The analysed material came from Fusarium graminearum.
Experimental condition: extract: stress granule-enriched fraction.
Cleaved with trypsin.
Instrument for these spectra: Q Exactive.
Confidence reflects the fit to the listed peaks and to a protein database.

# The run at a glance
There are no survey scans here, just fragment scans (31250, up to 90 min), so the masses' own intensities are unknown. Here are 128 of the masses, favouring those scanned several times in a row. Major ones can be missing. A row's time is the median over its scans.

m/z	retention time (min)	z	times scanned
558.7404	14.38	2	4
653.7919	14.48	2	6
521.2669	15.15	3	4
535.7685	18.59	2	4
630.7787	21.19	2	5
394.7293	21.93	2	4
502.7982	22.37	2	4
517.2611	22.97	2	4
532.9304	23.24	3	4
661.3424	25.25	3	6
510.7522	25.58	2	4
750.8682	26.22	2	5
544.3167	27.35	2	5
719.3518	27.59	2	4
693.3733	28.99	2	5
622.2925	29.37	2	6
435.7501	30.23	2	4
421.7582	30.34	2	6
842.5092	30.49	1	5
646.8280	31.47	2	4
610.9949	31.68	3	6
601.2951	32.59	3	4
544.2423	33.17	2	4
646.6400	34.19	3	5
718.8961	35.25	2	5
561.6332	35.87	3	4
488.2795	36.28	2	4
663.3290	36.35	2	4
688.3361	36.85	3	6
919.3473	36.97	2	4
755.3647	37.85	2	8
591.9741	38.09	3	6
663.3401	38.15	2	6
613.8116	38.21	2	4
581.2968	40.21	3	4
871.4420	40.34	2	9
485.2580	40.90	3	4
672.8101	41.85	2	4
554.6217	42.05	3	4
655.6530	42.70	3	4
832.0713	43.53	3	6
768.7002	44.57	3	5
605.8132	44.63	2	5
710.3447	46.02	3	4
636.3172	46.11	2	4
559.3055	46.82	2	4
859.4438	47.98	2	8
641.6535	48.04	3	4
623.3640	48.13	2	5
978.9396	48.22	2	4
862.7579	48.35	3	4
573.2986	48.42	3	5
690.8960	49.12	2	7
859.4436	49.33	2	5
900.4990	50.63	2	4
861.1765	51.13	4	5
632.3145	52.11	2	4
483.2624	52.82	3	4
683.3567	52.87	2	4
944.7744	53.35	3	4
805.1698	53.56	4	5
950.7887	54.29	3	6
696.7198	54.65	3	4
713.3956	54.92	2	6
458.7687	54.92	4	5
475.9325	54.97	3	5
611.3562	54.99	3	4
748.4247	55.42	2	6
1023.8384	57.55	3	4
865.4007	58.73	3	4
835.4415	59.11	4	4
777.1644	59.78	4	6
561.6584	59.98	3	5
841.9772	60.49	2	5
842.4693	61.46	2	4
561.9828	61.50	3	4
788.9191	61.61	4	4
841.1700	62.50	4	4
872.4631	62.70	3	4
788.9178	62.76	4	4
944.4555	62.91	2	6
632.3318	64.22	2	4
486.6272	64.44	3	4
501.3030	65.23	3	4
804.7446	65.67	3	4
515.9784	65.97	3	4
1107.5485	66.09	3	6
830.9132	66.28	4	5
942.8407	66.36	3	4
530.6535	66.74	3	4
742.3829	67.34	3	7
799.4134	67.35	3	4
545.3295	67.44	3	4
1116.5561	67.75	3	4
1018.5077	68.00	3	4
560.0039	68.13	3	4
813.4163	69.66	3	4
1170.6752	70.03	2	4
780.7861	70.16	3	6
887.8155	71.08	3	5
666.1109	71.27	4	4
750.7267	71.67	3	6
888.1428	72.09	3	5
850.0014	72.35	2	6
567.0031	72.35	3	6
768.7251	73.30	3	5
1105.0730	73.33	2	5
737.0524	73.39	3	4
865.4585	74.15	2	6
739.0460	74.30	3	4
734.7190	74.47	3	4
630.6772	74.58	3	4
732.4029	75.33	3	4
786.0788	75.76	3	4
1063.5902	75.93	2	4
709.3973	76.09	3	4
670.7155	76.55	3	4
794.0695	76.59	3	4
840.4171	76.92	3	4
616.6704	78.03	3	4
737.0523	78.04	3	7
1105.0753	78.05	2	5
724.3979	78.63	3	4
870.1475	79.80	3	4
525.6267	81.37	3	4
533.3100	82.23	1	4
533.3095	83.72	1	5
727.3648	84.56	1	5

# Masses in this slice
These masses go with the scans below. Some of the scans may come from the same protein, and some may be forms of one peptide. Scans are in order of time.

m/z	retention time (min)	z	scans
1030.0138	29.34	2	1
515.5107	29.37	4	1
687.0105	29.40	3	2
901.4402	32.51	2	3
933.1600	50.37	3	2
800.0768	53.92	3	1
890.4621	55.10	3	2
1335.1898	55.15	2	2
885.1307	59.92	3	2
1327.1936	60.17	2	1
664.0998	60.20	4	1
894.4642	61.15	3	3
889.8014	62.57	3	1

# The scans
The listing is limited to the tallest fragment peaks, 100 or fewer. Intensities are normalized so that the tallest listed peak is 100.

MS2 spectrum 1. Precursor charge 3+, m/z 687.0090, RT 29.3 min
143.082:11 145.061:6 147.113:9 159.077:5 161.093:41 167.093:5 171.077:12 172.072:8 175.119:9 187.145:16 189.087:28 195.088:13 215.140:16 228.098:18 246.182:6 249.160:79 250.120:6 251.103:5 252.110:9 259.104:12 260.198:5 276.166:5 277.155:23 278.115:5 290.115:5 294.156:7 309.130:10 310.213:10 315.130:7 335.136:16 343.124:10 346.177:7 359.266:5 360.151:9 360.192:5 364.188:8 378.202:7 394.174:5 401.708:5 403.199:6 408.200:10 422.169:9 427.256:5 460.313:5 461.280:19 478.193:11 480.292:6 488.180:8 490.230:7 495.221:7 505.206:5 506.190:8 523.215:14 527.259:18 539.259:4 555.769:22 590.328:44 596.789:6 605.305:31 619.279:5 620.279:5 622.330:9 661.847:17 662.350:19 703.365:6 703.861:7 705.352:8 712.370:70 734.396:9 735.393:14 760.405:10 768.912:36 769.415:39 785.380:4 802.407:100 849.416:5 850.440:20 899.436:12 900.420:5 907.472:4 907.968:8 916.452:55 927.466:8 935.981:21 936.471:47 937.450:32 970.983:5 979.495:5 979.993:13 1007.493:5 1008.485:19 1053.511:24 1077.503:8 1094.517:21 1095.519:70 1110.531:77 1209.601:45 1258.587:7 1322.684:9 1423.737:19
Proposed peptides: {"TSGNYITIVGHNPDEGKTR": 0.99}
From: Uncharacterized protein (FUG_LOCUS245058, A0A679NLN3, Gibberella zeae)
Ion assignments: 175.12 y1, 276.17 y2, 461.28 y4, 590.33 y5, 705.35 y6, 802.41 y7, 401.71 y7^2, 916.45 y8, 1053.51 y9, 527.26 y9^2, 1110.53 y10, 555.77 y10^2, 1209.60 y11, 605.31 y11^2, 1322.68 y12, 661.85 y12^2, 1423.74 y13, 712.37 y13^2, 768.91 y14^2, 907.47 y16^2, 935.98 y17^2, 979.50 y18^2, 189.09 b2, 360.15 b4, 523.22 b5, 850.44 b8, 785.38 y7-NH3, 596.79 y11-NH3^2, 703.37 y13-H2O^2, 703.86 y13-NH3^2, 760.41 y14-NH3^2, 927.47 y17-NH3^2, 970.98 y18-NH3^2, 171.08 b2-H2O, 228.10 b3-H2O, 343.12 b4-NH3, 505.21 b5-H2O, 506.19 b5-NH3, 619.28 b6-NH3, 161.09 a2, 495.22 a5, 145.06 int(SG), 167.09 int(GH-CO), 172.07 int(GN), 187.15 int(IT-CO), 195.09 int(GH), 215.14 int(IT), 249.16 int(YI-CO), 250.12 int(NY-CO), 252.11 int(HN), 259.10 int(SGN), 277.16 int(YI), 278.12 int(NY), 294.16 int(VGH), 309.13 int(GHN), 335.14 int(GNY), 360.19 int(YIT-H2O), 378.20 int(YIT), 408.20 int(VGHN), 422.17 int(SGNY), 662.35 y12^2+i, 769.42 y14^2+i, 907.97 y16^2+i

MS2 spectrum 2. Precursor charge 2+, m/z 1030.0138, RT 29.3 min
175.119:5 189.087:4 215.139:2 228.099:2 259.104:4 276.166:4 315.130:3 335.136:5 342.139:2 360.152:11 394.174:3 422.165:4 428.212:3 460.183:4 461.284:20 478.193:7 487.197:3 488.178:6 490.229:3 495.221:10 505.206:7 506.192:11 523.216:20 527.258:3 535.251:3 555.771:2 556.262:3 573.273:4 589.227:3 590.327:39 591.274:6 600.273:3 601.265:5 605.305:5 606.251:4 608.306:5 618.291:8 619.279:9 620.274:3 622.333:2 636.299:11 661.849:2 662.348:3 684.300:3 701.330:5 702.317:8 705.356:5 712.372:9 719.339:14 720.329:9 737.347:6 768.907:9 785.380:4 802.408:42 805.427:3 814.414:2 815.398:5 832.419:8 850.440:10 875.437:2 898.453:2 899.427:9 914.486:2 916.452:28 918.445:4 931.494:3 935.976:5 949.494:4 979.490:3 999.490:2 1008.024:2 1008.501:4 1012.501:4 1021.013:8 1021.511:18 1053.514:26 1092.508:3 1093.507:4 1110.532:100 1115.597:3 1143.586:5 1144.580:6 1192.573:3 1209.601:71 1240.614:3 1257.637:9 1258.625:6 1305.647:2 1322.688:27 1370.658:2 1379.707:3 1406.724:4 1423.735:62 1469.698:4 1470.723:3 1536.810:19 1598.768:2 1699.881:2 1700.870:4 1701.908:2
Same neutral mass as scan 1, at another charge and at about the same time. Recurring here: that scan's y11^2, y12, y12^2, y13, y13^2, y14^2, y17^2 and y18^2.
Proposed peptides: {"TSGNYITIVGHNPDEGKTR": 0.99}
From: Uncharacterized protein (FUG_LOCUS245058, A0A679NLN3, Gibberella zeae)
Ion assignments: 175.12 y1, 276.17 y2, 461.28 y4, 590.33 y5, 705.36 y6, 802.41 y7, 916.45 y8, 1053.51 y9, 527.26 y9^2, 1110.53 y10, 555.77 y10^2, 1209.60 y11, 605.31 y11^2, 1322.69 y12, 661.85 y12^2, 1423.74 y13, 712.37 y13^2, 1536.81 y14, 768.91 y14^2, 1699.88 y15, 935.98 y17^2, 979.49 y18^2, 189.09 b2, 360.15 b4, 523.22 b5, 636.30 b6, 737.35 b7, 850.44 b8, 949.49 b9, 1143.59 b11, 1257.64 b12, 1469.70 b14, 1598.77 b15, 785.38 y7-NH3, 898.45 y8-H2O, 899.43 y8-NH3, 1092.51 y10-H2O, 1093.51 y10-NH3, 1192.57 y11-NH3, 1305.65 y12-NH3, 1406.72 y13-NH3, 228.10 b3-H2O, 342.14 b4-H2O, 505.21 b5-H2O, 506.19 b5-NH3, 618.29 b6-H2O, 619.28 b6-NH3, 719.34 b7-H2O, 720.33 b7-NH3, 832.42 b8-H2O, 931.49 b9-H2O, 1240.61 b12-NH3, 495.22 a5, 608.31 a6, 1021.01 precursor-H2O^2, 1021.51 precursor-NH3^2, 215.14 int(IT), 259.10 int(SGN), 335.14 int(GNY), 422.17 int(SGNY), 662.35 y12^2+i, 1144.58 b11+i, 1700.87 y15+i

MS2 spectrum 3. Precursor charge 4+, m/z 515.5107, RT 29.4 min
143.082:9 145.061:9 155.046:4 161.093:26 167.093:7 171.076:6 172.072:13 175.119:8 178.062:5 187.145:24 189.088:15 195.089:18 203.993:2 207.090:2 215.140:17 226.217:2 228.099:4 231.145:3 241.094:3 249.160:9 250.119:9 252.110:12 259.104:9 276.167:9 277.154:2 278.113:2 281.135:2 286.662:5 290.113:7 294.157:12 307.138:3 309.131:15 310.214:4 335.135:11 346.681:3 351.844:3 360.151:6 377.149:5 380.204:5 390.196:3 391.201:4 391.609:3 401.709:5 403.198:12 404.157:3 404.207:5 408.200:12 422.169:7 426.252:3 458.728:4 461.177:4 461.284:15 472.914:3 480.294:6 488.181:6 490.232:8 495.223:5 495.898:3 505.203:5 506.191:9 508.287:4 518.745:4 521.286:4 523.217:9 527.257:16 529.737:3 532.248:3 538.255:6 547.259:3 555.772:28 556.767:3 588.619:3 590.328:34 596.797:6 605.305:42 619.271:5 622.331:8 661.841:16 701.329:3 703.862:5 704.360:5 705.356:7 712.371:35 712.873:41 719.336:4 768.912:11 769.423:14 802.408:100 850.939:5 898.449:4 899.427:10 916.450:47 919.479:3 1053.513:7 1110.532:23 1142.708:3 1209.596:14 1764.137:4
Same neutral mass as scan 2, in a different charge state and at about the same time. Recurring here: that scan's y9^2, y10, y10^2, y11, y11^2, y12^2, y13^2 and y14^2.
Proposed peptides: {"TSGNYITIVGHNPDEGKTR": 0.99}
From: Uncharacterized protein (FUG_LOCUS245058, A0A679NLN3, Gibberella zeae)
Ion assignments: 175.12 y1, 276.17 y2, 461.28 y4, 231.15 y4^2, 590.33 y5, 705.36 y6, 802.41 y7, 401.71 y7^2, 916.45 y8, 458.73 y8^2, 1053.51 y9, 527.26 y9^2, 351.84 y9^3, 1110.53 y10, 555.77 y10^2, 1209.60 y11, 605.31 y11^2, 661.84 y12^2, 712.37 y13^2, 768.91 y14^2, 189.09 b2, 360.15 b4, 523.22 b5, 286.66 y5-H2O^2, 898.45 y8-H2O, 899.43 y8-NH3, 518.75 y9-NH3^2, 547.26 y10-NH3^2, 596.80 y11-NH3^2, 703.86 y13-NH3^2, 171.08 b2-H2O, 228.10 b3-H2O, 505.20 b5-H2O, 506.19 b5-NH3, 619.27 b6-NH3, 719.34 b7-H2O, 161.09 a2, 495.22 a5, 145.06 int(SG), 167.09 int(GH-CO), 172.07 int(GN), 187.15 int(IT-CO), 195.09 int(GH), 215.14 int(IT), 241.09 int(SGN-H2O), 249.16 int(YI-CO), 250.12 int(NY-CO), 252.11 int(HN), 259.10 int(SGN), 277.15 int(YI), 278.11 int(NY), 294.16 int(VGH), 309.13 int(GHN), 335.14 int(GNY), 391.20 int(NYI), 408.20 int(VGHN), 422.17 int(SGNY), 704.36 y13-NH3^2+i, 712.87 y13^2+i

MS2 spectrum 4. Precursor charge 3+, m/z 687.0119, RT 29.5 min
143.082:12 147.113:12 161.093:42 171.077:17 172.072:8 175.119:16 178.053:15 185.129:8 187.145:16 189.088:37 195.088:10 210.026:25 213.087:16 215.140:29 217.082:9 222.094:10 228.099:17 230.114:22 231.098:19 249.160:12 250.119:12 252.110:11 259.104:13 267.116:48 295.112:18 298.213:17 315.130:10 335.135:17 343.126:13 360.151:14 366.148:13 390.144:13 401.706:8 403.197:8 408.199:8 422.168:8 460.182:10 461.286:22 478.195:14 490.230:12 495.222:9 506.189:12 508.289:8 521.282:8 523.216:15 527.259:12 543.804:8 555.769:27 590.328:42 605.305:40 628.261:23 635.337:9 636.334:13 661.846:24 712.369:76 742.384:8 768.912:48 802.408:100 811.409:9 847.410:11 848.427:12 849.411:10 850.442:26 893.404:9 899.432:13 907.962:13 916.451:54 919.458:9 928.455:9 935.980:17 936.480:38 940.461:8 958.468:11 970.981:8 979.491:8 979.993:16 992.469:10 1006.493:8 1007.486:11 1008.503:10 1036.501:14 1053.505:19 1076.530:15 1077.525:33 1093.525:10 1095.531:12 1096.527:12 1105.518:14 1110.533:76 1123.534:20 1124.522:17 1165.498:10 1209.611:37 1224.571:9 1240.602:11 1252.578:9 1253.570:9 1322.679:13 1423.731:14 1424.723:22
Same neutral mass as scan 3, in a different charge state and at about the same time. Shared peaks include that scan's y9^2, y10, y10^2, y11, y11^2, y12^2, y13^2 and y14^2.
Proposed peptides: {"TSGNYITIVGHNPDEGKTR": 0.99}
From: Uncharacterized protein (FUG_LOCUS245058, A0A679NLN3, Gibberella zeae)
Ion assignments: 175.12 y1, 461.29 y4, 590.33 y5, 802.41 y7, 401.71 y7^2, 916.45 y8, 1053.51 y9, 527.26 y9^2, 1110.53 y10, 555.77 y10^2, 1209.61 y11, 605.31 y11^2, 1322.68 y12, 661.85 y12^2, 1423.73 y13, 712.37 y13^2, 768.91 y14^2, 935.98 y17^2, 979.49 y18^2, 189.09 b2, 360.15 b4, 523.22 b5, 850.44 b8, 899.43 y8-NH3, 970.98 y18-NH3^2, 171.08 b2-H2O, 228.10 b3-H2O, 343.13 b4-NH3, 506.19 b5-NH3, 1240.60 b12-NH3, 161.09 a2, 495.22 a5, 172.07 int(GN), 187.15 int(IT-CO), 195.09 int(GH), 213.09 int(PD), 215.14 int(IT), 252.11 int(HN), 259.10 int(SGN), 335.14 int(GNY), 408.20 int(VGHN), 422.17 int(SGNY), 979.99 y18^2+i, 1424.72 y13+i
Probably co-isolated: MYALRPDSTSET [z=2] - 295.11 b2, 366.15 b3, 635.34 b5, 847.41 b7, 1076.53 y10

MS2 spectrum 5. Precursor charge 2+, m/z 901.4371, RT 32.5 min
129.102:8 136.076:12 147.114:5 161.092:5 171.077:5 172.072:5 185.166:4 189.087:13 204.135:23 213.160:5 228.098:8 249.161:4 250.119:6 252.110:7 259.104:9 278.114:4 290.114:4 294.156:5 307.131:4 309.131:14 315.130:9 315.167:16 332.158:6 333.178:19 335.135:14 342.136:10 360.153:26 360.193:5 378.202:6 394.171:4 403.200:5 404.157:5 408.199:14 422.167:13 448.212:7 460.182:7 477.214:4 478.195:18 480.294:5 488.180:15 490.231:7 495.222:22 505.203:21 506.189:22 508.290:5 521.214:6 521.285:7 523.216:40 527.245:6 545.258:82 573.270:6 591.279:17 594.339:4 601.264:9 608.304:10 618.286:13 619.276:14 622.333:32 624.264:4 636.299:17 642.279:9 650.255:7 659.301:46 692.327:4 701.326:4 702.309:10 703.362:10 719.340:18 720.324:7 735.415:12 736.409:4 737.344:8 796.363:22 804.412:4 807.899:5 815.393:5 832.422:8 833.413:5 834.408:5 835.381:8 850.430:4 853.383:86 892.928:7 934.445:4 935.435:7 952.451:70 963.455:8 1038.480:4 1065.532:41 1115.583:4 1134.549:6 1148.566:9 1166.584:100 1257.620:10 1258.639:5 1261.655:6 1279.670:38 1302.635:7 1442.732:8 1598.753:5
Relative to scan 1, the neutral mass is about 257.15 Da lighter. Recurring here: scan 1's b2, b4, b5 and b8. Moved by the same mass: that scan's y4 to 204.14 (y2 here), y5 to 333.18 (y3 here), y7 to 545.26 (y5 here), y8 to 659.30 (y6 here), y9 to 796.36 (y7 here).
Proposed peptides: {"TSGNYITIVGHNPDEGK": 0.99}
From: Uncharacterized protein (FUG_LOCUS245058, A0A679NLN3, Gibberella zeae)
Ion assignments: 147.11 y1, 204.14 y2, 333.18 y3, 545.26 y5, 659.30 y6, 796.36 y7, 853.38 y8, 952.45 y9, 1065.53 y10, 1166.58 y11, 1279.67 y12, 1442.73 y13, 189.09 b2, 360.15 b4, 523.22 b5, 636.30 b6, 737.34 b7, 850.43 b8, 1257.62 b12, 1598.75 b15, 129.10 y1-H2O, 315.17 y3-H2O, 527.25 y5-H2O, 642.28 y6-NH3, 835.38 y8-H2O, 934.45 y9-H2O, 935.44 y9-NH3, 1148.57 y11-H2O, 1261.66 y12-H2O, 171.08 b2-H2O, 228.10 b3-H2O, 505.20 b5-H2O, 506.19 b5-NH3, 618.29 b6-H2O, 619.28 b6-NH3, 719.34 b7-H2O, 720.32 b7-NH3, 832.42 b8-H2O, 833.41 b8-NH3, 161.09 a2, 332.16 a4, 495.22 a5, 608.30 a6, 892.93 precursor-NH3^2, 172.07 int(GN), 185.17 int(IV-CO), 213.16 int(IV), 250.12 int(NY-CO), 252.11 int(HN), 259.10 int(SGN), 278.11 int(NY), 294.16 int(VGH), 309.13 int(GHN), 335.14 int(GNY), 360.19 int(YIT-H2O), 378.20 int(YIT), 408.20 int(VGHN), 422.17 int(SGNY), 136.08 immonium Y, 834.41 b8-NH3+i

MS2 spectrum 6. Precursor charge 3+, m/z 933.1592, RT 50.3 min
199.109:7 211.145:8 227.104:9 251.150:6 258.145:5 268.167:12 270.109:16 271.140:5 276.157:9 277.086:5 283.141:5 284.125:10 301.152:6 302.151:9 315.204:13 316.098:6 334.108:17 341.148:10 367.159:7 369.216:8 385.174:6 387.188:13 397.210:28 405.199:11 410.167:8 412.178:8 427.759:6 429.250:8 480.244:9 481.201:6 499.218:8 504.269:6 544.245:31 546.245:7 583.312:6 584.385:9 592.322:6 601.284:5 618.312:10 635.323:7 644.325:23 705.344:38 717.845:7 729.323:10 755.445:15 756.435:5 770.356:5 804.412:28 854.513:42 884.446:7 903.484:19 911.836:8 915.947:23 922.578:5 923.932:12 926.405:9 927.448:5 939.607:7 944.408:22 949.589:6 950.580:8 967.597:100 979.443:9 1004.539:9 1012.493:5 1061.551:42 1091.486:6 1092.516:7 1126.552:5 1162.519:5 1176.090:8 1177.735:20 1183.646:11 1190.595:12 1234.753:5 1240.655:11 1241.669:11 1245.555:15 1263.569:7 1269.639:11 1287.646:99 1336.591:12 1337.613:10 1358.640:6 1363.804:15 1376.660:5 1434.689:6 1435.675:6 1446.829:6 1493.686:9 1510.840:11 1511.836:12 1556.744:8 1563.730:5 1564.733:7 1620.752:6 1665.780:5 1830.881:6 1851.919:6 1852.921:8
Proposed peptides: {"KAALTVGNVLPLGEM(+15.99)PEGTVVSNVEEK": 0.99}
From: Uncharacterized protein (FUG_LOCUS245058, A0A679NLN3, Gibberella zeae)
Ion assignments: 276.16 y2, 405.20 y3, 504.27 y4, 618.31 y5, 705.34 y6, 804.41 y7, 903.48 y8, 1004.54 y9, 1061.55 y10, 1190.60 y11, 1287.65 y12, 644.33 y12^2, 1434.69 y13, 717.85 y13^2, 1563.73 y14, 1620.75 y15, 1830.88 y17, 915.95 y17^2, 584.39 b6, 755.45 b8, 854.51 b9, 427.76 b9^2, 967.60 b10, 1177.74 b12, 1234.75 b13, 1363.80 b14, 1510.84 b15, 258.15 y2-H2O, 387.19 y3-H2O, 601.28 y5-NH3, 1269.64 y12-H2O, 635.32 y12-H2O^2, 1556.74 y15-CH4SO, 369.22 b8-H2O^2, 949.59 b10-H2O, 1446.83 b15-CH4SO, 939.61 a10, 911.84 precursor-CH4SO^3, 199.11 int(PE-CO), 211.15 int(LP), 227.10 int(PE), 268.17 int(PLG), 271.14 int(VGN), 277.09 int(EM(+15.99)), 283.14 int(VSN-H2O), 284.13 int(PEG), 301.15 int(VSN), 316.10 int(GEM(+15.99)-H2O), 334.11 int(GEM(+15.99)), 385.17 int(PEGT), 397.21 int(PLGE), 544.25 int(PLGEM(+15.99)), 583.31 int(PEGTVV), 1511.84 b15+i, 1564.73 y14+i

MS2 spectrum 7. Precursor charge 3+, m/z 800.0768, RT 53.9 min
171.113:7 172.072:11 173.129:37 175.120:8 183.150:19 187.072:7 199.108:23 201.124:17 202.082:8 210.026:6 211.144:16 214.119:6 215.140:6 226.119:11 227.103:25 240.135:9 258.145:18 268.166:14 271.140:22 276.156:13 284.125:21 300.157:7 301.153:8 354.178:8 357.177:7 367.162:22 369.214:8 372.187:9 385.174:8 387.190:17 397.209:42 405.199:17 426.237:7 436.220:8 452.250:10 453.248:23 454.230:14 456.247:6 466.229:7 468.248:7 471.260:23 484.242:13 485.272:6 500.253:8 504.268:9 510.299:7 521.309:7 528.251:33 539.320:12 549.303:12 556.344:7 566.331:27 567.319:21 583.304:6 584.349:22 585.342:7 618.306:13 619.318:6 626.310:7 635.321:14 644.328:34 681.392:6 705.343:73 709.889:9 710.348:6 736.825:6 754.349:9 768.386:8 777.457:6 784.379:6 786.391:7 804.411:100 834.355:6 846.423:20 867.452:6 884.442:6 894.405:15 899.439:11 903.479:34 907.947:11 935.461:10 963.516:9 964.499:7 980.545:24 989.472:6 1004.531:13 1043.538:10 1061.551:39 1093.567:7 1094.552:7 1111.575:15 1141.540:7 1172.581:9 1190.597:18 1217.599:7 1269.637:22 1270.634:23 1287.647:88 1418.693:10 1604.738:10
Compared with scan 6, the neutral mass is about 399.25 Da lighter. Shared peaks include that scan's y6, y7, y8, y9, y10, y11, y12 and y12^2. Shifted by that mass: that scan's b15 to 1111.58 (b11 here).
Proposed peptides: {"TVGNVLPLGEMPEGTVVSNVEEK": 0.99}
From: Uncharacterized protein (FUG_LOCUS245058, A0A679NLN3, Gibberella zeae)
Ion assignments: 276.16 y2, 405.20 y3, 504.27 y4, 618.31 y5, 705.34 y6, 804.41 y7, 903.48 y8, 452.25 y8^2, 1004.53 y9, 1061.55 y10, 1190.60 y11, 1287.65 y12, 644.33 y12^2, 1418.69 y13, 1604.74 y15, 907.95 y17^2, 964.50 y18^2, 201.12 b2, 258.15 b3, 372.19 b4, 471.26 b5, 584.35 b6, 681.39 b7, 980.55 b10, 1111.58 b11, 387.19 y3-H2O, 786.39 y7-H2O, 1043.54 y10-H2O, 1172.58 y11-H2O, 1269.64 y12-H2O, 1270.63 y12-NH3, 635.32 y12-H2O^2, 899.44 y17-NH3^2, 240.14 b3-H2O, 354.18 b4-H2O, 453.25 b5-H2O, 454.23 b5-NH3, 566.33 b6-H2O, 567.32 b6-NH3, 777.46 b8-NH3, 963.52 b10-NH3, 1093.57 b11-H2O, 1094.55 b11-NH3, 173.13 a2, 556.34 a6, 171.11 int(LG), 172.07 int(GN), 183.15 int(LP-CO), 187.07 int(GE), 199.11 int(PE-CO), 202.08 int(SN), 211.14 int(LP), 214.12 int(NV), 227.10 int(PE), 268.17 int(PLG), 271.14 int(VGN), 284.13 int(PEG), 300.16 int(LGE), 301.15 int(VSN), 385.17 int(PEGT), 397.21 int(PLGE), 484.24 int(PEGTV), 528.25 int(PLGEM)

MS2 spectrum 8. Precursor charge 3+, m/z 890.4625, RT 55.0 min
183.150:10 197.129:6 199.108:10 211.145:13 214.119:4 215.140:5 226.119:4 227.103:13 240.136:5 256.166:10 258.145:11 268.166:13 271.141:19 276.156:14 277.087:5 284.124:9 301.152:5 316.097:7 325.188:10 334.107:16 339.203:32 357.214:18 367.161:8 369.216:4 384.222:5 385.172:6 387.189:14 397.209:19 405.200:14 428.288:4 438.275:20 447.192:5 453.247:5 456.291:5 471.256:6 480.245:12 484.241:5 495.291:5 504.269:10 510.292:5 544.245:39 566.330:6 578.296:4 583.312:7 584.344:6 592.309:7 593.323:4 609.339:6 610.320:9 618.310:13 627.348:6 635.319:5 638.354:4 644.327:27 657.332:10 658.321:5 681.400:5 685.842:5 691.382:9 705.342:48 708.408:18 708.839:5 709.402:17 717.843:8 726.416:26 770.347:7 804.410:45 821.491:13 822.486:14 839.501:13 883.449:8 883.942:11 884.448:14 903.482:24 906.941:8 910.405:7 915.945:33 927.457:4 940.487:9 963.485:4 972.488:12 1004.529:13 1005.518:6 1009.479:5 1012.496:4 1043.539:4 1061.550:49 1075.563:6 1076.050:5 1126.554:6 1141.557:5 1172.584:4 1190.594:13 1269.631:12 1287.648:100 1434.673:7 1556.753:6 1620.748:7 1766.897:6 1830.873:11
Compared with scan 6, the neutral mass is about 128.09 Da lighter. Recurring here: scan 6's y11, y12, y12^2, y13, y13^2, y15, y17 and y17^2. Shifted by that mass: that scan's b8 to 627.35 (b7 here), b9 to 726.42 (b8 here), b10 to 839.50 (b9 here).
Proposed peptides: {"AALTVGNVLPLGEM(+15.99)PEGTVVSNVEEK": 0.99}
From: Uncharacterized protein (FUG_LOCUS245058, A0A679NLN3, Gibberella zeae)
Ion assignments: 276.16 y2, 405.20 y3, 504.27 y4, 618.31 y5, 705.34 y6, 804.41 y7, 903.48 y8, 1004.53 y9, 1061.55 y10, 1190.59 y11, 1287.65 y12, 644.33 y12^2, 1434.67 y13, 717.84 y13^2, 1620.75 y15, 1830.87 y17, 915.95 y17^2, 972.49 y18^2, 256.17 b3, 357.21 b4, 627.35 b7, 726.42 b8, 839.50 b9, 1766.90 b18, 258.15 y2-H2O, 387.19 y3-H2O, 1043.54 y10-H2O, 1172.58 y11-H2O, 1269.63 y12-H2O, 635.32 y12-H2O^2, 685.84 y13-CH4SO^2, 708.84 y13-H2O^2, 1556.75 y15-CH4SO, 883.94 y17-CH4SO^2, 906.94 y17-H2O^2, 940.49 y18-CH4SO^2, 963.49 y18-H2O^2, 339.20 b4-H2O, 438.28 b5-H2O, 495.29 b6-H2O, 609.34 b7-H2O, 610.32 b7-NH3, 708.41 b8-H2O, 821.49 b9-H2O, 183.15 int(LP-CO), 197.13 int(LT-H2O), 199.11 int(PE-CO), 211.15 int(LP), 214.12 int(NV), 215.14 int(LT), 227.10 int(PE), 268.17 int(PLG), 271.14 int(VGN), 277.09 int(EM(+15.99)), 284.12 int(PEG), 301.15 int(VSN), 316.10 int(GEM(+15.99)-H2O), 334.11 int(GEM(+15.99)), 384.22 int(GNVL), 385.17 int(PEGT), 397.21 int(PLGE), 447.19 int(LGEM(+15.99)), 484.24 int(PEGTV), 544.25 int(PLGEM(+15.99)), 583.31 int(PEGTVV), 884.45 y17-CH4SO^2+i

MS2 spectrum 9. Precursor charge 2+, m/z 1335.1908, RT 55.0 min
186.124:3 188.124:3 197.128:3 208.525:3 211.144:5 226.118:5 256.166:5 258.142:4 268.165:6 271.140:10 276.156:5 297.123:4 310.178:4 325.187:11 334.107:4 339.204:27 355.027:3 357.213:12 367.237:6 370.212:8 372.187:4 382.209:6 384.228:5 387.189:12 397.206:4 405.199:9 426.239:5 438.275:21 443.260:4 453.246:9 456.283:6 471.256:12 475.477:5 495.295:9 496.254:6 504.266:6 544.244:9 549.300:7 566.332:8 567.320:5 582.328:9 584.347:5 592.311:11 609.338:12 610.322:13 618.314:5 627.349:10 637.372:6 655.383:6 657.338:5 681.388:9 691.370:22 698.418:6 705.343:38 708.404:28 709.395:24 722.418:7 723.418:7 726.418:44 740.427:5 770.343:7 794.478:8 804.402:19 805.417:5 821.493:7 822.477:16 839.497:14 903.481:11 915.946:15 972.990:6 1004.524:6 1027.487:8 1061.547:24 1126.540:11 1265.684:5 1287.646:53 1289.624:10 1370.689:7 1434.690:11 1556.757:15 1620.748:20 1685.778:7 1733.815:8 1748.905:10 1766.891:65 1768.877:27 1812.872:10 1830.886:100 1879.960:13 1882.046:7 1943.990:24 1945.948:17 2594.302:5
Same neutral mass as scan 8, in a different charge state and at about the same time. Recurring here: scan 8's y8, y9, y10, y12, y13, y15, y17 and y17^2.
Proposed peptides: {"AALTVGNVLPLGEM(+15.99)PEGTVVSNVEEK": 0.99}
From: Uncharacterized protein (FUG_LOCUS245058, A0A679NLN3, Gibberella zeae)
Ion assignments: 276.16 y2, 405.20 y3, 504.27 y4, 618.31 y5, 705.34 y6, 804.40 y7, 903.48 y8, 1004.52 y9, 1061.55 y10, 1287.65 y12, 1434.69 y13, 1620.75 y15, 1733.82 y16, 1830.89 y17, 915.95 y17^2, 1943.99 y18, 256.17 b3, 357.21 b4, 456.28 b5, 627.35 b7, 726.42 b8, 839.50 b9, 1766.89 b18, 258.14 y2-H2O, 387.19 y3-H2O, 1370.69 y13-CH4SO, 1556.76 y15-CH4SO, 1812.87 y17-H2O, 1879.96 y18-CH4SO, 339.20 b4-H2O, 438.28 b5-H2O, 495.30 b6-H2O, 609.34 b7-H2O, 610.32 b7-NH3, 708.40 b8-H2O, 709.40 b8-NH3, 821.49 b9-H2O, 822.48 b9-NH3, 1748.91 b18-H2O, 698.42 a8, 211.14 int(LP), 268.17 int(PLG), 271.14 int(VGN), 334.11 int(GEM(+15.99)), 370.21 int(VGNV), 372.19 int(TVGN), 384.23 int(GNVL), 397.21 int(PLGE), 544.24 int(PLGEM(+15.99))

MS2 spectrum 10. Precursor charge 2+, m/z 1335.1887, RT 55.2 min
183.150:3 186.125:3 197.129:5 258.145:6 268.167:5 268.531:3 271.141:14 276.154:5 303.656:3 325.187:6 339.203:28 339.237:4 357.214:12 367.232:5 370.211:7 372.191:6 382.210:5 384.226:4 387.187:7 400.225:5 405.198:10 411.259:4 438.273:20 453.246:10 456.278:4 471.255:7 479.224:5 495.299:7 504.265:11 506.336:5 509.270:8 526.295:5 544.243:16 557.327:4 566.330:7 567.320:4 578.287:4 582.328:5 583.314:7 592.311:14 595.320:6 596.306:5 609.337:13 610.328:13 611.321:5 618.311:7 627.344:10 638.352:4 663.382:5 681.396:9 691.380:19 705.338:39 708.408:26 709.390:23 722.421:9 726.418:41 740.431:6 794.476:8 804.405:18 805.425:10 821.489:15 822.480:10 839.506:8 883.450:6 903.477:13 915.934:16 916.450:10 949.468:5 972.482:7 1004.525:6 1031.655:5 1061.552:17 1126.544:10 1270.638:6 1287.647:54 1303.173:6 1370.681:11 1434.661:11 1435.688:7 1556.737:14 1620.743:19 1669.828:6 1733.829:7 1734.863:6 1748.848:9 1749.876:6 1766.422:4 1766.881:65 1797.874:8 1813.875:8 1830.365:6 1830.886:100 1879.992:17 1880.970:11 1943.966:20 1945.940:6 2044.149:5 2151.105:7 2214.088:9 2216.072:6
The same neutral mass as scan 8, at another charge and at about the same time. The peaks in common include scan 8's y9, y10, y12, y13, y15, y17, y17^2 and y18^2.
Proposed peptides: {"AALTVGNVLPLGEM(+15.99)PEGTVVSNVEEK": 0.99}
From: Uncharacterized protein (FUG_LOCUS245058, A0A679NLN3, Gibberella zeae)
Ion assignments: 276.15 y2, 405.20 y3, 504.27 y4, 618.31 y5, 705.34 y6, 804.41 y7, 903.48 y8, 1004.53 y9, 1061.55 y10, 1287.65 y12, 1434.66 y13, 1620.74 y15, 1733.83 y16, 1830.89 y17, 915.93 y17^2, 1943.97 y18, 972.48 y18^2, 2214.09 y21, 357.21 b4, 456.28 b5, 627.34 b7, 726.42 b8, 839.51 b9, 1766.88 b18, 258.15 y2-H2O, 387.19 y3-H2O, 1270.64 y12-NH3, 1370.68 y13-CH4SO, 1556.74 y15-CH4SO, 1669.83 y16-CH4SO, 1813.88 y17-NH3, 339.20 b4-H2O, 438.27 b5-H2O, 495.30 b6-H2O, 609.34 b7-H2O, 610.33 b7-NH3, 708.41 b8-H2O, 709.39 b8-NH3, 821.49 b9-H2O, 822.48 b9-NH3, 1749.88 b18-NH3, 268.17 int(PLG), 271.14 int(VGN), 370.21 int(VGNV), 384.23 int(GNVL), 544.24 int(PLGEM(+15.99))

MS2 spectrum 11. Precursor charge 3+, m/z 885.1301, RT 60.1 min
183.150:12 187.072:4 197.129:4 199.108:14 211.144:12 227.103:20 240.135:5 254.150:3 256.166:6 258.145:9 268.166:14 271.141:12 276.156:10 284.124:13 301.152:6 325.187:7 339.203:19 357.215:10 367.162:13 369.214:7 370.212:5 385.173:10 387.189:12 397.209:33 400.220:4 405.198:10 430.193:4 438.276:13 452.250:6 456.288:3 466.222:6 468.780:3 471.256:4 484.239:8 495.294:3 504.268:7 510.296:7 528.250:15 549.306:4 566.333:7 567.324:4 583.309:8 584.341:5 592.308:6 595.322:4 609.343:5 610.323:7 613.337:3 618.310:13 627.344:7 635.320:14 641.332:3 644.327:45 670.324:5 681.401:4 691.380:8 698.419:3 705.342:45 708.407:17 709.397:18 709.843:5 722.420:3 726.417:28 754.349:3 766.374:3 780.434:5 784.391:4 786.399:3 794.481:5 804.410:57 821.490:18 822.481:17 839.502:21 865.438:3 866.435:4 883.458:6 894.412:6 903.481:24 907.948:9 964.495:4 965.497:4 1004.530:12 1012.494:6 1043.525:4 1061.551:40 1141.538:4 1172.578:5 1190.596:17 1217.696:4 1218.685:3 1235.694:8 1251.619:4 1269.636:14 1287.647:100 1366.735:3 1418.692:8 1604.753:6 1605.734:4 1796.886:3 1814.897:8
Relative to scan 10, this peptide measures about 15.99 Da lighter. Recurring here: that scan's y4, y5, y6, y7, y8, y9, y10 and y12. Moved by the same mass, divided by the ion's charge: that scan's y13 to 1418.69, y15 to 1604.75, y17 to 1814.90, y17^2 to 907.95, y18^2 to 964.50.
Proposed peptides: {"AALTVGNVLPLGEMPEGTVVSNVEEK": 0.99}
From: Uncharacterized protein (FUG_LOCUS245058, A0A679NLN3, Gibberella zeae)
Ion assignments: 276.16 y2, 405.20 y3, 504.27 y4, 618.31 y5, 705.34 y6, 804.41 y7, 903.48 y8, 452.25 y8^2, 1004.53 y9, 1061.55 y10, 1190.60 y11, 1287.65 y12, 644.33 y12^2, 1418.69 y13, 709.84 y13^2, 1604.75 y15, 1814.90 y17, 907.95 y17^2, 964.50 y18^2, 256.17 b3, 357.22 b4, 456.29 b5, 627.34 b7, 726.42 b8, 839.50 b9, 1235.69 b13, 1366.74 b14, 258.15 y2-H2O, 387.19 y3-H2O, 786.40 y7-H2O, 1172.58 y11-H2O, 1269.64 y12-H2O, 635.32 y12-H2O^2, 1796.89 y17-H2O, 339.20 b4-H2O, 438.28 b5-H2O, 495.29 b6-H2O, 609.34 b7-H2O, 610.32 b7-NH3, 708.41 b8-H2O, 709.40 b8-NH3, 821.49 b9-H2O, 822.48 b9-NH3, 1217.70 b13-H2O, 1218.69 b13-NH3, 698.42 a8, 183.15 int(LP-CO), 187.07 int(GE), 199.11 int(PE-CO), 211.14 int(LP), 227.10 int(PE), 268.17 int(PLG), 271.14 int(VGN), 284.12 int(PEG), 301.15 int(VSN), 370.21 int(VGNV), 385.17 int(PEGT), 397.21 int(PLGE), 400.22 int(VVSN), 430.19 int(SNVE), 484.24 int(PEGTV), 528.25 int(PLGEM), 583.31 int(PEGTVV)

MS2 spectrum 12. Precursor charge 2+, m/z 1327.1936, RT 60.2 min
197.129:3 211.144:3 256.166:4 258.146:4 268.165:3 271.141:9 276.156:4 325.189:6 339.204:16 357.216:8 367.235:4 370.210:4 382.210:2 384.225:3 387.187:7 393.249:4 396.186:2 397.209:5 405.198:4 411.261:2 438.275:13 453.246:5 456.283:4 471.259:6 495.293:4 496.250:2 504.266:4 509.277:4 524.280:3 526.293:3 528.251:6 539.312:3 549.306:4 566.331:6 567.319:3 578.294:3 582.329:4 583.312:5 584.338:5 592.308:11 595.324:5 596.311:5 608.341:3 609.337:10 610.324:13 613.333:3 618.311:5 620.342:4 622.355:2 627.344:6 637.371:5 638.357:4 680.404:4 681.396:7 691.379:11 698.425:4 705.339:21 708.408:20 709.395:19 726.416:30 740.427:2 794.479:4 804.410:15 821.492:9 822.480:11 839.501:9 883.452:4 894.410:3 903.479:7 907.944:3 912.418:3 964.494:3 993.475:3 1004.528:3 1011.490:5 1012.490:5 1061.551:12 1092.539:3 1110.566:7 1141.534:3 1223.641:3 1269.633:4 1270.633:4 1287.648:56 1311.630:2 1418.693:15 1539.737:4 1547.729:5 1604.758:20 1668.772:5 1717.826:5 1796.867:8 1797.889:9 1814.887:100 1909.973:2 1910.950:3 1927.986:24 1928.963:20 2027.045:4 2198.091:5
The same neutral mass as scan 11, in a different charge state and at about the same time. Shared peaks include scan 11's y9, y10, y12, y13, y15, y17, y17^2 and y18^2.
Proposed peptides: {"AALTVGNVLPLGEMPEGTVVSNVEEK": 0.99}
From: Uncharacterized protein (FUG_LOCUS245058, A0A679NLN3, Gibberella zeae)
Ion assignments: 276.16 y2, 405.20 y3, 504.27 y4, 618.31 y5, 705.34 y6, 804.41 y7, 903.48 y8, 1004.53 y9, 1061.55 y10, 1287.65 y12, 1418.69 y13, 1547.73 y14, 1604.76 y15, 1717.83 y16, 1814.89 y17, 907.94 y17^2, 1927.99 y18, 964.49 y18^2, 2027.05 y19, 2198.09 y21, 256.17 b3, 357.22 b4, 456.28 b5, 627.34 b7, 726.42 b8, 839.50 b9, 258.15 y2-H2O, 387.19 y3-H2O, 1269.63 y12-H2O, 1270.63 y12-NH3, 1796.87 y17-H2O, 1909.97 y18-H2O, 1910.95 y18-NH3, 339.20 b4-H2O, 438.28 b5-H2O, 495.29 b6-H2O, 609.34 b7-H2O, 610.32 b7-NH3, 708.41 b8-H2O, 709.40 b8-NH3, 821.49 b9-H2O, 822.48 b9-NH3, 698.43 a8, 211.14 int(LP), 268.17 int(PLG), 271.14 int(VGN), 370.21 int(VGNV), 384.23 int(GNVL), 397.21 int(PLGE), 528.25 int(PLGEM), 583.31 int(PEGTVV)

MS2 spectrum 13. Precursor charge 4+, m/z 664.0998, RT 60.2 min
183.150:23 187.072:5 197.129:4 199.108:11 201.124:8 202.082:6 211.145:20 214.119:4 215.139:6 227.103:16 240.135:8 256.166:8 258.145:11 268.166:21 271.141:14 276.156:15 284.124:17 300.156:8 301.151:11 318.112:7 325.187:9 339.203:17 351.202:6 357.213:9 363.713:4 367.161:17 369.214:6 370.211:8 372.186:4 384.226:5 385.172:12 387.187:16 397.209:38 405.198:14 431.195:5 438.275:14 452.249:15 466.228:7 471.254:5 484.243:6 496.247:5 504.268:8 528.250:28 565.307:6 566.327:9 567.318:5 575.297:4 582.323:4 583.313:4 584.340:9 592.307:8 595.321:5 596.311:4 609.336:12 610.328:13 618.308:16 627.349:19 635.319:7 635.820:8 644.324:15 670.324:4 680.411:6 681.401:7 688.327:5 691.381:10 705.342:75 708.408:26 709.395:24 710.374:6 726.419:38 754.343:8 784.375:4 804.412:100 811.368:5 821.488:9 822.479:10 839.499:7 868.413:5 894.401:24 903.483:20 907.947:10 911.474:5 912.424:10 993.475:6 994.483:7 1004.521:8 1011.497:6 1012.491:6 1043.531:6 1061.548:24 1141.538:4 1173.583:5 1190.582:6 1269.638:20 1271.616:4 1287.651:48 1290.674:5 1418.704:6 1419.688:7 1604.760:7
Same neutral mass as scan 11, in a different charge state and at about the same time. Recurring here: scan 11's y9, y10, y11, y12, y12^2, y13, y15 and y17^2.
Proposed peptides: {"AALTVGNVLPLGEMPEGTVVSNVEEK": 0.99}
From: Uncharacterized protein (FUG_LOCUS245058, A0A679NLN3, Gibberella zeae)
Ion assignments: 276.16 y2, 405.20 y3, 504.27 y4, 618.31 y5, 705.34 y6, 804.41 y7, 903.48 y8, 452.25 y8^2, 1004.52 y9, 1061.55 y10, 1190.58 y11, 1287.65 y12, 644.32 y12^2, 1418.70 y13, 1604.76 y15, 907.95 y17^2, 256.17 b3, 357.21 b4, 627.35 b7, 726.42 b8, 839.50 b9, 258.15 y2-H2O, 387.19 y3-H2O, 301.15 y5-NH3^2, 688.33 y6-NH3, 1043.53 y10-H2O, 1173.58 y11-NH3, 1269.64 y12-H2O, 635.32 y12-H2O^2, 635.82 y12-NH3^2, 339.20 b4-H2O, 438.28 b5-H2O, 609.34 b7-H2O, 610.33 b7-NH3, 708.41 b8-H2O, 709.40 b8-NH3, 821.49 b9-H2O, 822.48 b9-NH3, 183.15 int(LP-CO), 187.07 int(GE), 197.13 int(LT-H2O), 199.11 int(PE-CO), 201.12 int(TV), 202.08 int(SN), 211.15 int(LP), 214.12 int(NV), 215.14 int(LT), 227.10 int(PE), 268.17 int(PLG), 271.14 int(VGN), 284.12 int(PEG), 300.16 int(LGE), 318.11 int(GEM), 370.21 int(VGNV), 372.19 int(TVGN), 384.23 int(GNVL), 385.17 int(PEGT), 397.21 int(PLGE), 431.20 int(LGEM), 484.24 int(PEGTV), 528.25 int(PLGEM), 583.31 int(PEGTVV)

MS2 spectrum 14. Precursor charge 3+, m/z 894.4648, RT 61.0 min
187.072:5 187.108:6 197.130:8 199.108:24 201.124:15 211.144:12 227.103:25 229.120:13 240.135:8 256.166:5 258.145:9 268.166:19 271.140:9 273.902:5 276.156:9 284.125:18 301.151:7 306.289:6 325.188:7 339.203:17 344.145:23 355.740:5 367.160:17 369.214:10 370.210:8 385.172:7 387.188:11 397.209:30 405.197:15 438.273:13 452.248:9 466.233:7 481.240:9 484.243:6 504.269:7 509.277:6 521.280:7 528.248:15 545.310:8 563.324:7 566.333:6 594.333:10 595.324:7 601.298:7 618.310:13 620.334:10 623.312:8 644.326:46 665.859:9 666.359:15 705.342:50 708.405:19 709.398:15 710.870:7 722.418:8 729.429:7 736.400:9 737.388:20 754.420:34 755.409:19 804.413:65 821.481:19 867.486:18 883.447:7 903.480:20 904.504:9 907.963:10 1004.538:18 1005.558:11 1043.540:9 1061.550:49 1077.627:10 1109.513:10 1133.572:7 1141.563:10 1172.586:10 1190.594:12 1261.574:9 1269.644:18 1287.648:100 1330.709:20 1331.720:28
Proposed peptides: not identified

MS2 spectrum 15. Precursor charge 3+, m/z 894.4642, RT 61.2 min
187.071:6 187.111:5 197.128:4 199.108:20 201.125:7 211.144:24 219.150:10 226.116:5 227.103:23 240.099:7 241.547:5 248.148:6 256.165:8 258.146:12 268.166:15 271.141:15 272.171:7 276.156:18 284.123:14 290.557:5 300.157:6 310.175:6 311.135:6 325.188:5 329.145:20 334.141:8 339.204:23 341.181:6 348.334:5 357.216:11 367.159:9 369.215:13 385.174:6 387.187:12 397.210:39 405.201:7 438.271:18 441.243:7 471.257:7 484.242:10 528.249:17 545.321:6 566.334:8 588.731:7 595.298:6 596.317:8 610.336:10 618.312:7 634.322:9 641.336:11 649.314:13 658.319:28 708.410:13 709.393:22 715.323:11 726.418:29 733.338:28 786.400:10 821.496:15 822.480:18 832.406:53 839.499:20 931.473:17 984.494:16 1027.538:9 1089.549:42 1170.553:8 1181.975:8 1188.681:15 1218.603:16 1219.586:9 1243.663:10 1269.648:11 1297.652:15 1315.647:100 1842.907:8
Relative to scan 12, the neutral mass is about 28.00 Da heavier. Recurring here: scan 12's b3, b4, b8, b9, y2, y3 and y5. Shifted by that mass: that scan's y6 to 733.34, y7 to 832.41, y8 to 931.47, y10 to 1089.55, y12 to 1315.65.
Proposed peptides: {"AALTVGNVLPLGEMPEGTVVS(+27.99)NVEEK": 0.90}
From: Uncharacterized protein (FUG_LOCUS245058, A0A679NLN3, Gibberella zeae)
Ion assignments: 276.16 y2, 405.20 y3, 618.31 y5, 733.34 y6, 832.41 y7, 931.47 y8, 1089.55 y10, 1218.60 y11, 1315.65 y12, 658.32 y12^2, 1842.91 y17, 256.17 b3, 357.22 b4, 726.42 b8, 839.50 b9, 258.15 y2-H2O, 387.19 y3-H2O, 715.32 y6-H2O, 1297.65 y12-H2O, 649.31 y12-H2O^2, 339.20 b4-H2O, 438.27 b5-H2O, 708.41 b8-H2O, 709.39 b8-NH3, 821.50 b9-H2O, 822.48 b9-NH3, 187.07 int(GE), 199.11 int(PE-CO), 201.13 int(TV), 211.14 int(LP), 227.10 int(PE), 268.17 int(PLG), 271.14 int(VGN), 284.12 int(PEG), 300.16 int(LGE), 311.14 int(VS(+27.99)N-H2O), 329.15 int(VS(+27.99)N), 385.17 int(PEGT), 397.21 int(PLGE), 484.24 int(PEGTV), 528.25 int(PLGEM)

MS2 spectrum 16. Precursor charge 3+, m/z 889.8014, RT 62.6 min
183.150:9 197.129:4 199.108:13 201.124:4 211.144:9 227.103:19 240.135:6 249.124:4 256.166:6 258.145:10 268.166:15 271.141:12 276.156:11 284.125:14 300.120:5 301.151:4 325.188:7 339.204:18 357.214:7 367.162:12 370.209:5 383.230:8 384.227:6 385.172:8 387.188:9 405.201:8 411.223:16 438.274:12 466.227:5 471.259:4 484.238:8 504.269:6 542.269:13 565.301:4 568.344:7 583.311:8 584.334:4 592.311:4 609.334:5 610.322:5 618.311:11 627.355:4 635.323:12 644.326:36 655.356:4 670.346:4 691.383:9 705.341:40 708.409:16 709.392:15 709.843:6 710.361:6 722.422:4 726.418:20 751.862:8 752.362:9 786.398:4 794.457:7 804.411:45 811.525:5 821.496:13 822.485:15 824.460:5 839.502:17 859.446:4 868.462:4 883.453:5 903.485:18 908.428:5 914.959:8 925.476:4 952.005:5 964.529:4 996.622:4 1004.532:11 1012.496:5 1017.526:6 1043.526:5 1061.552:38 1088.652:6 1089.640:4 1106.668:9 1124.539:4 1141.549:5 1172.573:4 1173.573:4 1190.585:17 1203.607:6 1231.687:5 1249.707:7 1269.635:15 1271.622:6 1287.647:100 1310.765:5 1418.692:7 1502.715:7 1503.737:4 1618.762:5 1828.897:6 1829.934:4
Compared with scan 12, the neutral mass is about 14.01 Da heavier. Shared peaks include that scan's y5, y6, y7, y8, y9, y10, y12 and y13. Shifted by that mass, divided by the ion's charge: that scan's y15 to 1618.76, y17 to 1828.90, y17^2 to 914.96.
Proposed peptides: {"AALTVGNVLPLGE(+14.02)MPEGTVVSNVEEK": 0.90}
From: Uncharacterized protein (FUG_LOCUS245058, A0A679NLN3, Gibberella zeae)
Ion assignments: 276.16 y2, 405.20 y3, 504.27 y4, 618.31 y5, 705.34 y6, 804.41 y7, 903.49 y8, 1004.53 y9, 1061.55 y10, 1190.59 y11, 1287.65 y12, 644.33 y12^2, 1418.69 y13, 709.84 y13^2, 1618.76 y15, 1828.90 y17, 914.96 y17^2, 256.17 b3, 357.21 b4, 627.36 b7, 726.42 b8, 839.50 b9, 1106.67 b12, 1249.71 b13, 258.15 y2-H2O, 387.19 y3-H2O, 301.15 y5-NH3^2, 786.40 y7-H2O, 1043.53 y10-H2O, 1172.57 y11-H2O, 1173.57 y11-NH3, 1269.64 y12-H2O, 635.32 y12-H2O^2, 339.20 b4-H2O, 438.27 b5-H2O, 609.33 b7-H2O, 610.32 b7-NH3, 708.41 b8-H2O, 709.39 b8-NH3, 821.50 b9-H2O, 822.49 b9-NH3, 1088.65 b12-H2O, 1089.64 b12-NH3, 1231.69 b13-H2O, 183.15 int(LP-CO), 199.11 int(PE-CO), 201.12 int(TV), 211.14 int(LP), 227.10 int(PE), 268.17 int(PLG), 271.14 int(VGN), 284.13 int(PEG), 370.21 int(VGNV), 384.23 int(GNVL), 385.17 int(PEGT), 411.22 int(PLGE(+14.02)), 484.24 int(PEGTV), 542.27 int(PLGE(+14.02)M), 583.31 int(PEGTVV)

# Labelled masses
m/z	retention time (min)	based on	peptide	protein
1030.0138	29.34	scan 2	TSGNYITIVGHNPDEGKTR	Uncharacterized protein (A0A679NLN3)
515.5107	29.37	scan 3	TSGNYITIVGHNPDEGKTR	Uncharacterized protein (A0A679NLN3)
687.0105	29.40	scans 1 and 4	TSGNYITIVGHNPDEGKTR	Uncharacterized protein (A0A679NLN3)
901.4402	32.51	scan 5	TSGNYITIVGHNPDEGK	Uncharacterized protein (A0A679NLN3)
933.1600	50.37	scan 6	KAALTVGNVLPLGEM(+15.99)PEGTVVSNVEEK	Uncharacterized protein (A0A679NLN3)
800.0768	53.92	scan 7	TVGNVLPLGEMPEGTVVSNVEEK	Uncharacterized protein (A0A679NLN3)
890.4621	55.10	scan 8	AALTVGNVLPLGEM(+15.99)PEGTVVSNVEEK	Uncharacterized protein (A0A679NLN3)
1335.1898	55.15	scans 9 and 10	AALTVGNVLPLGEM(+15.99)PEGTVVSNVEEK	Uncharacterized protein (A0A679NLN3)
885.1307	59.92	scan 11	AALTVGNVLPLGEMPEGTVVSNVEEK	Uncharacterized protein (A0A679NLN3)
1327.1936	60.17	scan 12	AALTVGNVLPLGEMPEGTVVSNVEEK	Uncharacterized protein (A0A679NLN3)
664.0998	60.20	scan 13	AALTVGNVLPLGEMPEGTVVSNVEEK	Uncharacterized protein (A0A679NLN3)
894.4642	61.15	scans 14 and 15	AALTVGNVLPLGEMPEGTVVS(+27.99)NVEEK	Uncharacterized protein (A0A679NLN3)
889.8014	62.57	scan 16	AALTVGNVLPLGE(+14.02)MPEGTVVSNVEEK	Uncharacterized protein (A0A679NLN3)

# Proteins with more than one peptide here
- Scans 1, 2, 3, 4, 5, 6, 7, 8, 9, 10, 11, 12, 13, 15 and 16: 5 peptides of Uncharacterized protein (FUG_LOCUS245058, A0A679NLN3, Gibberella zeae). These scans cover residues 93-119 and 129-147 of its 254 residues.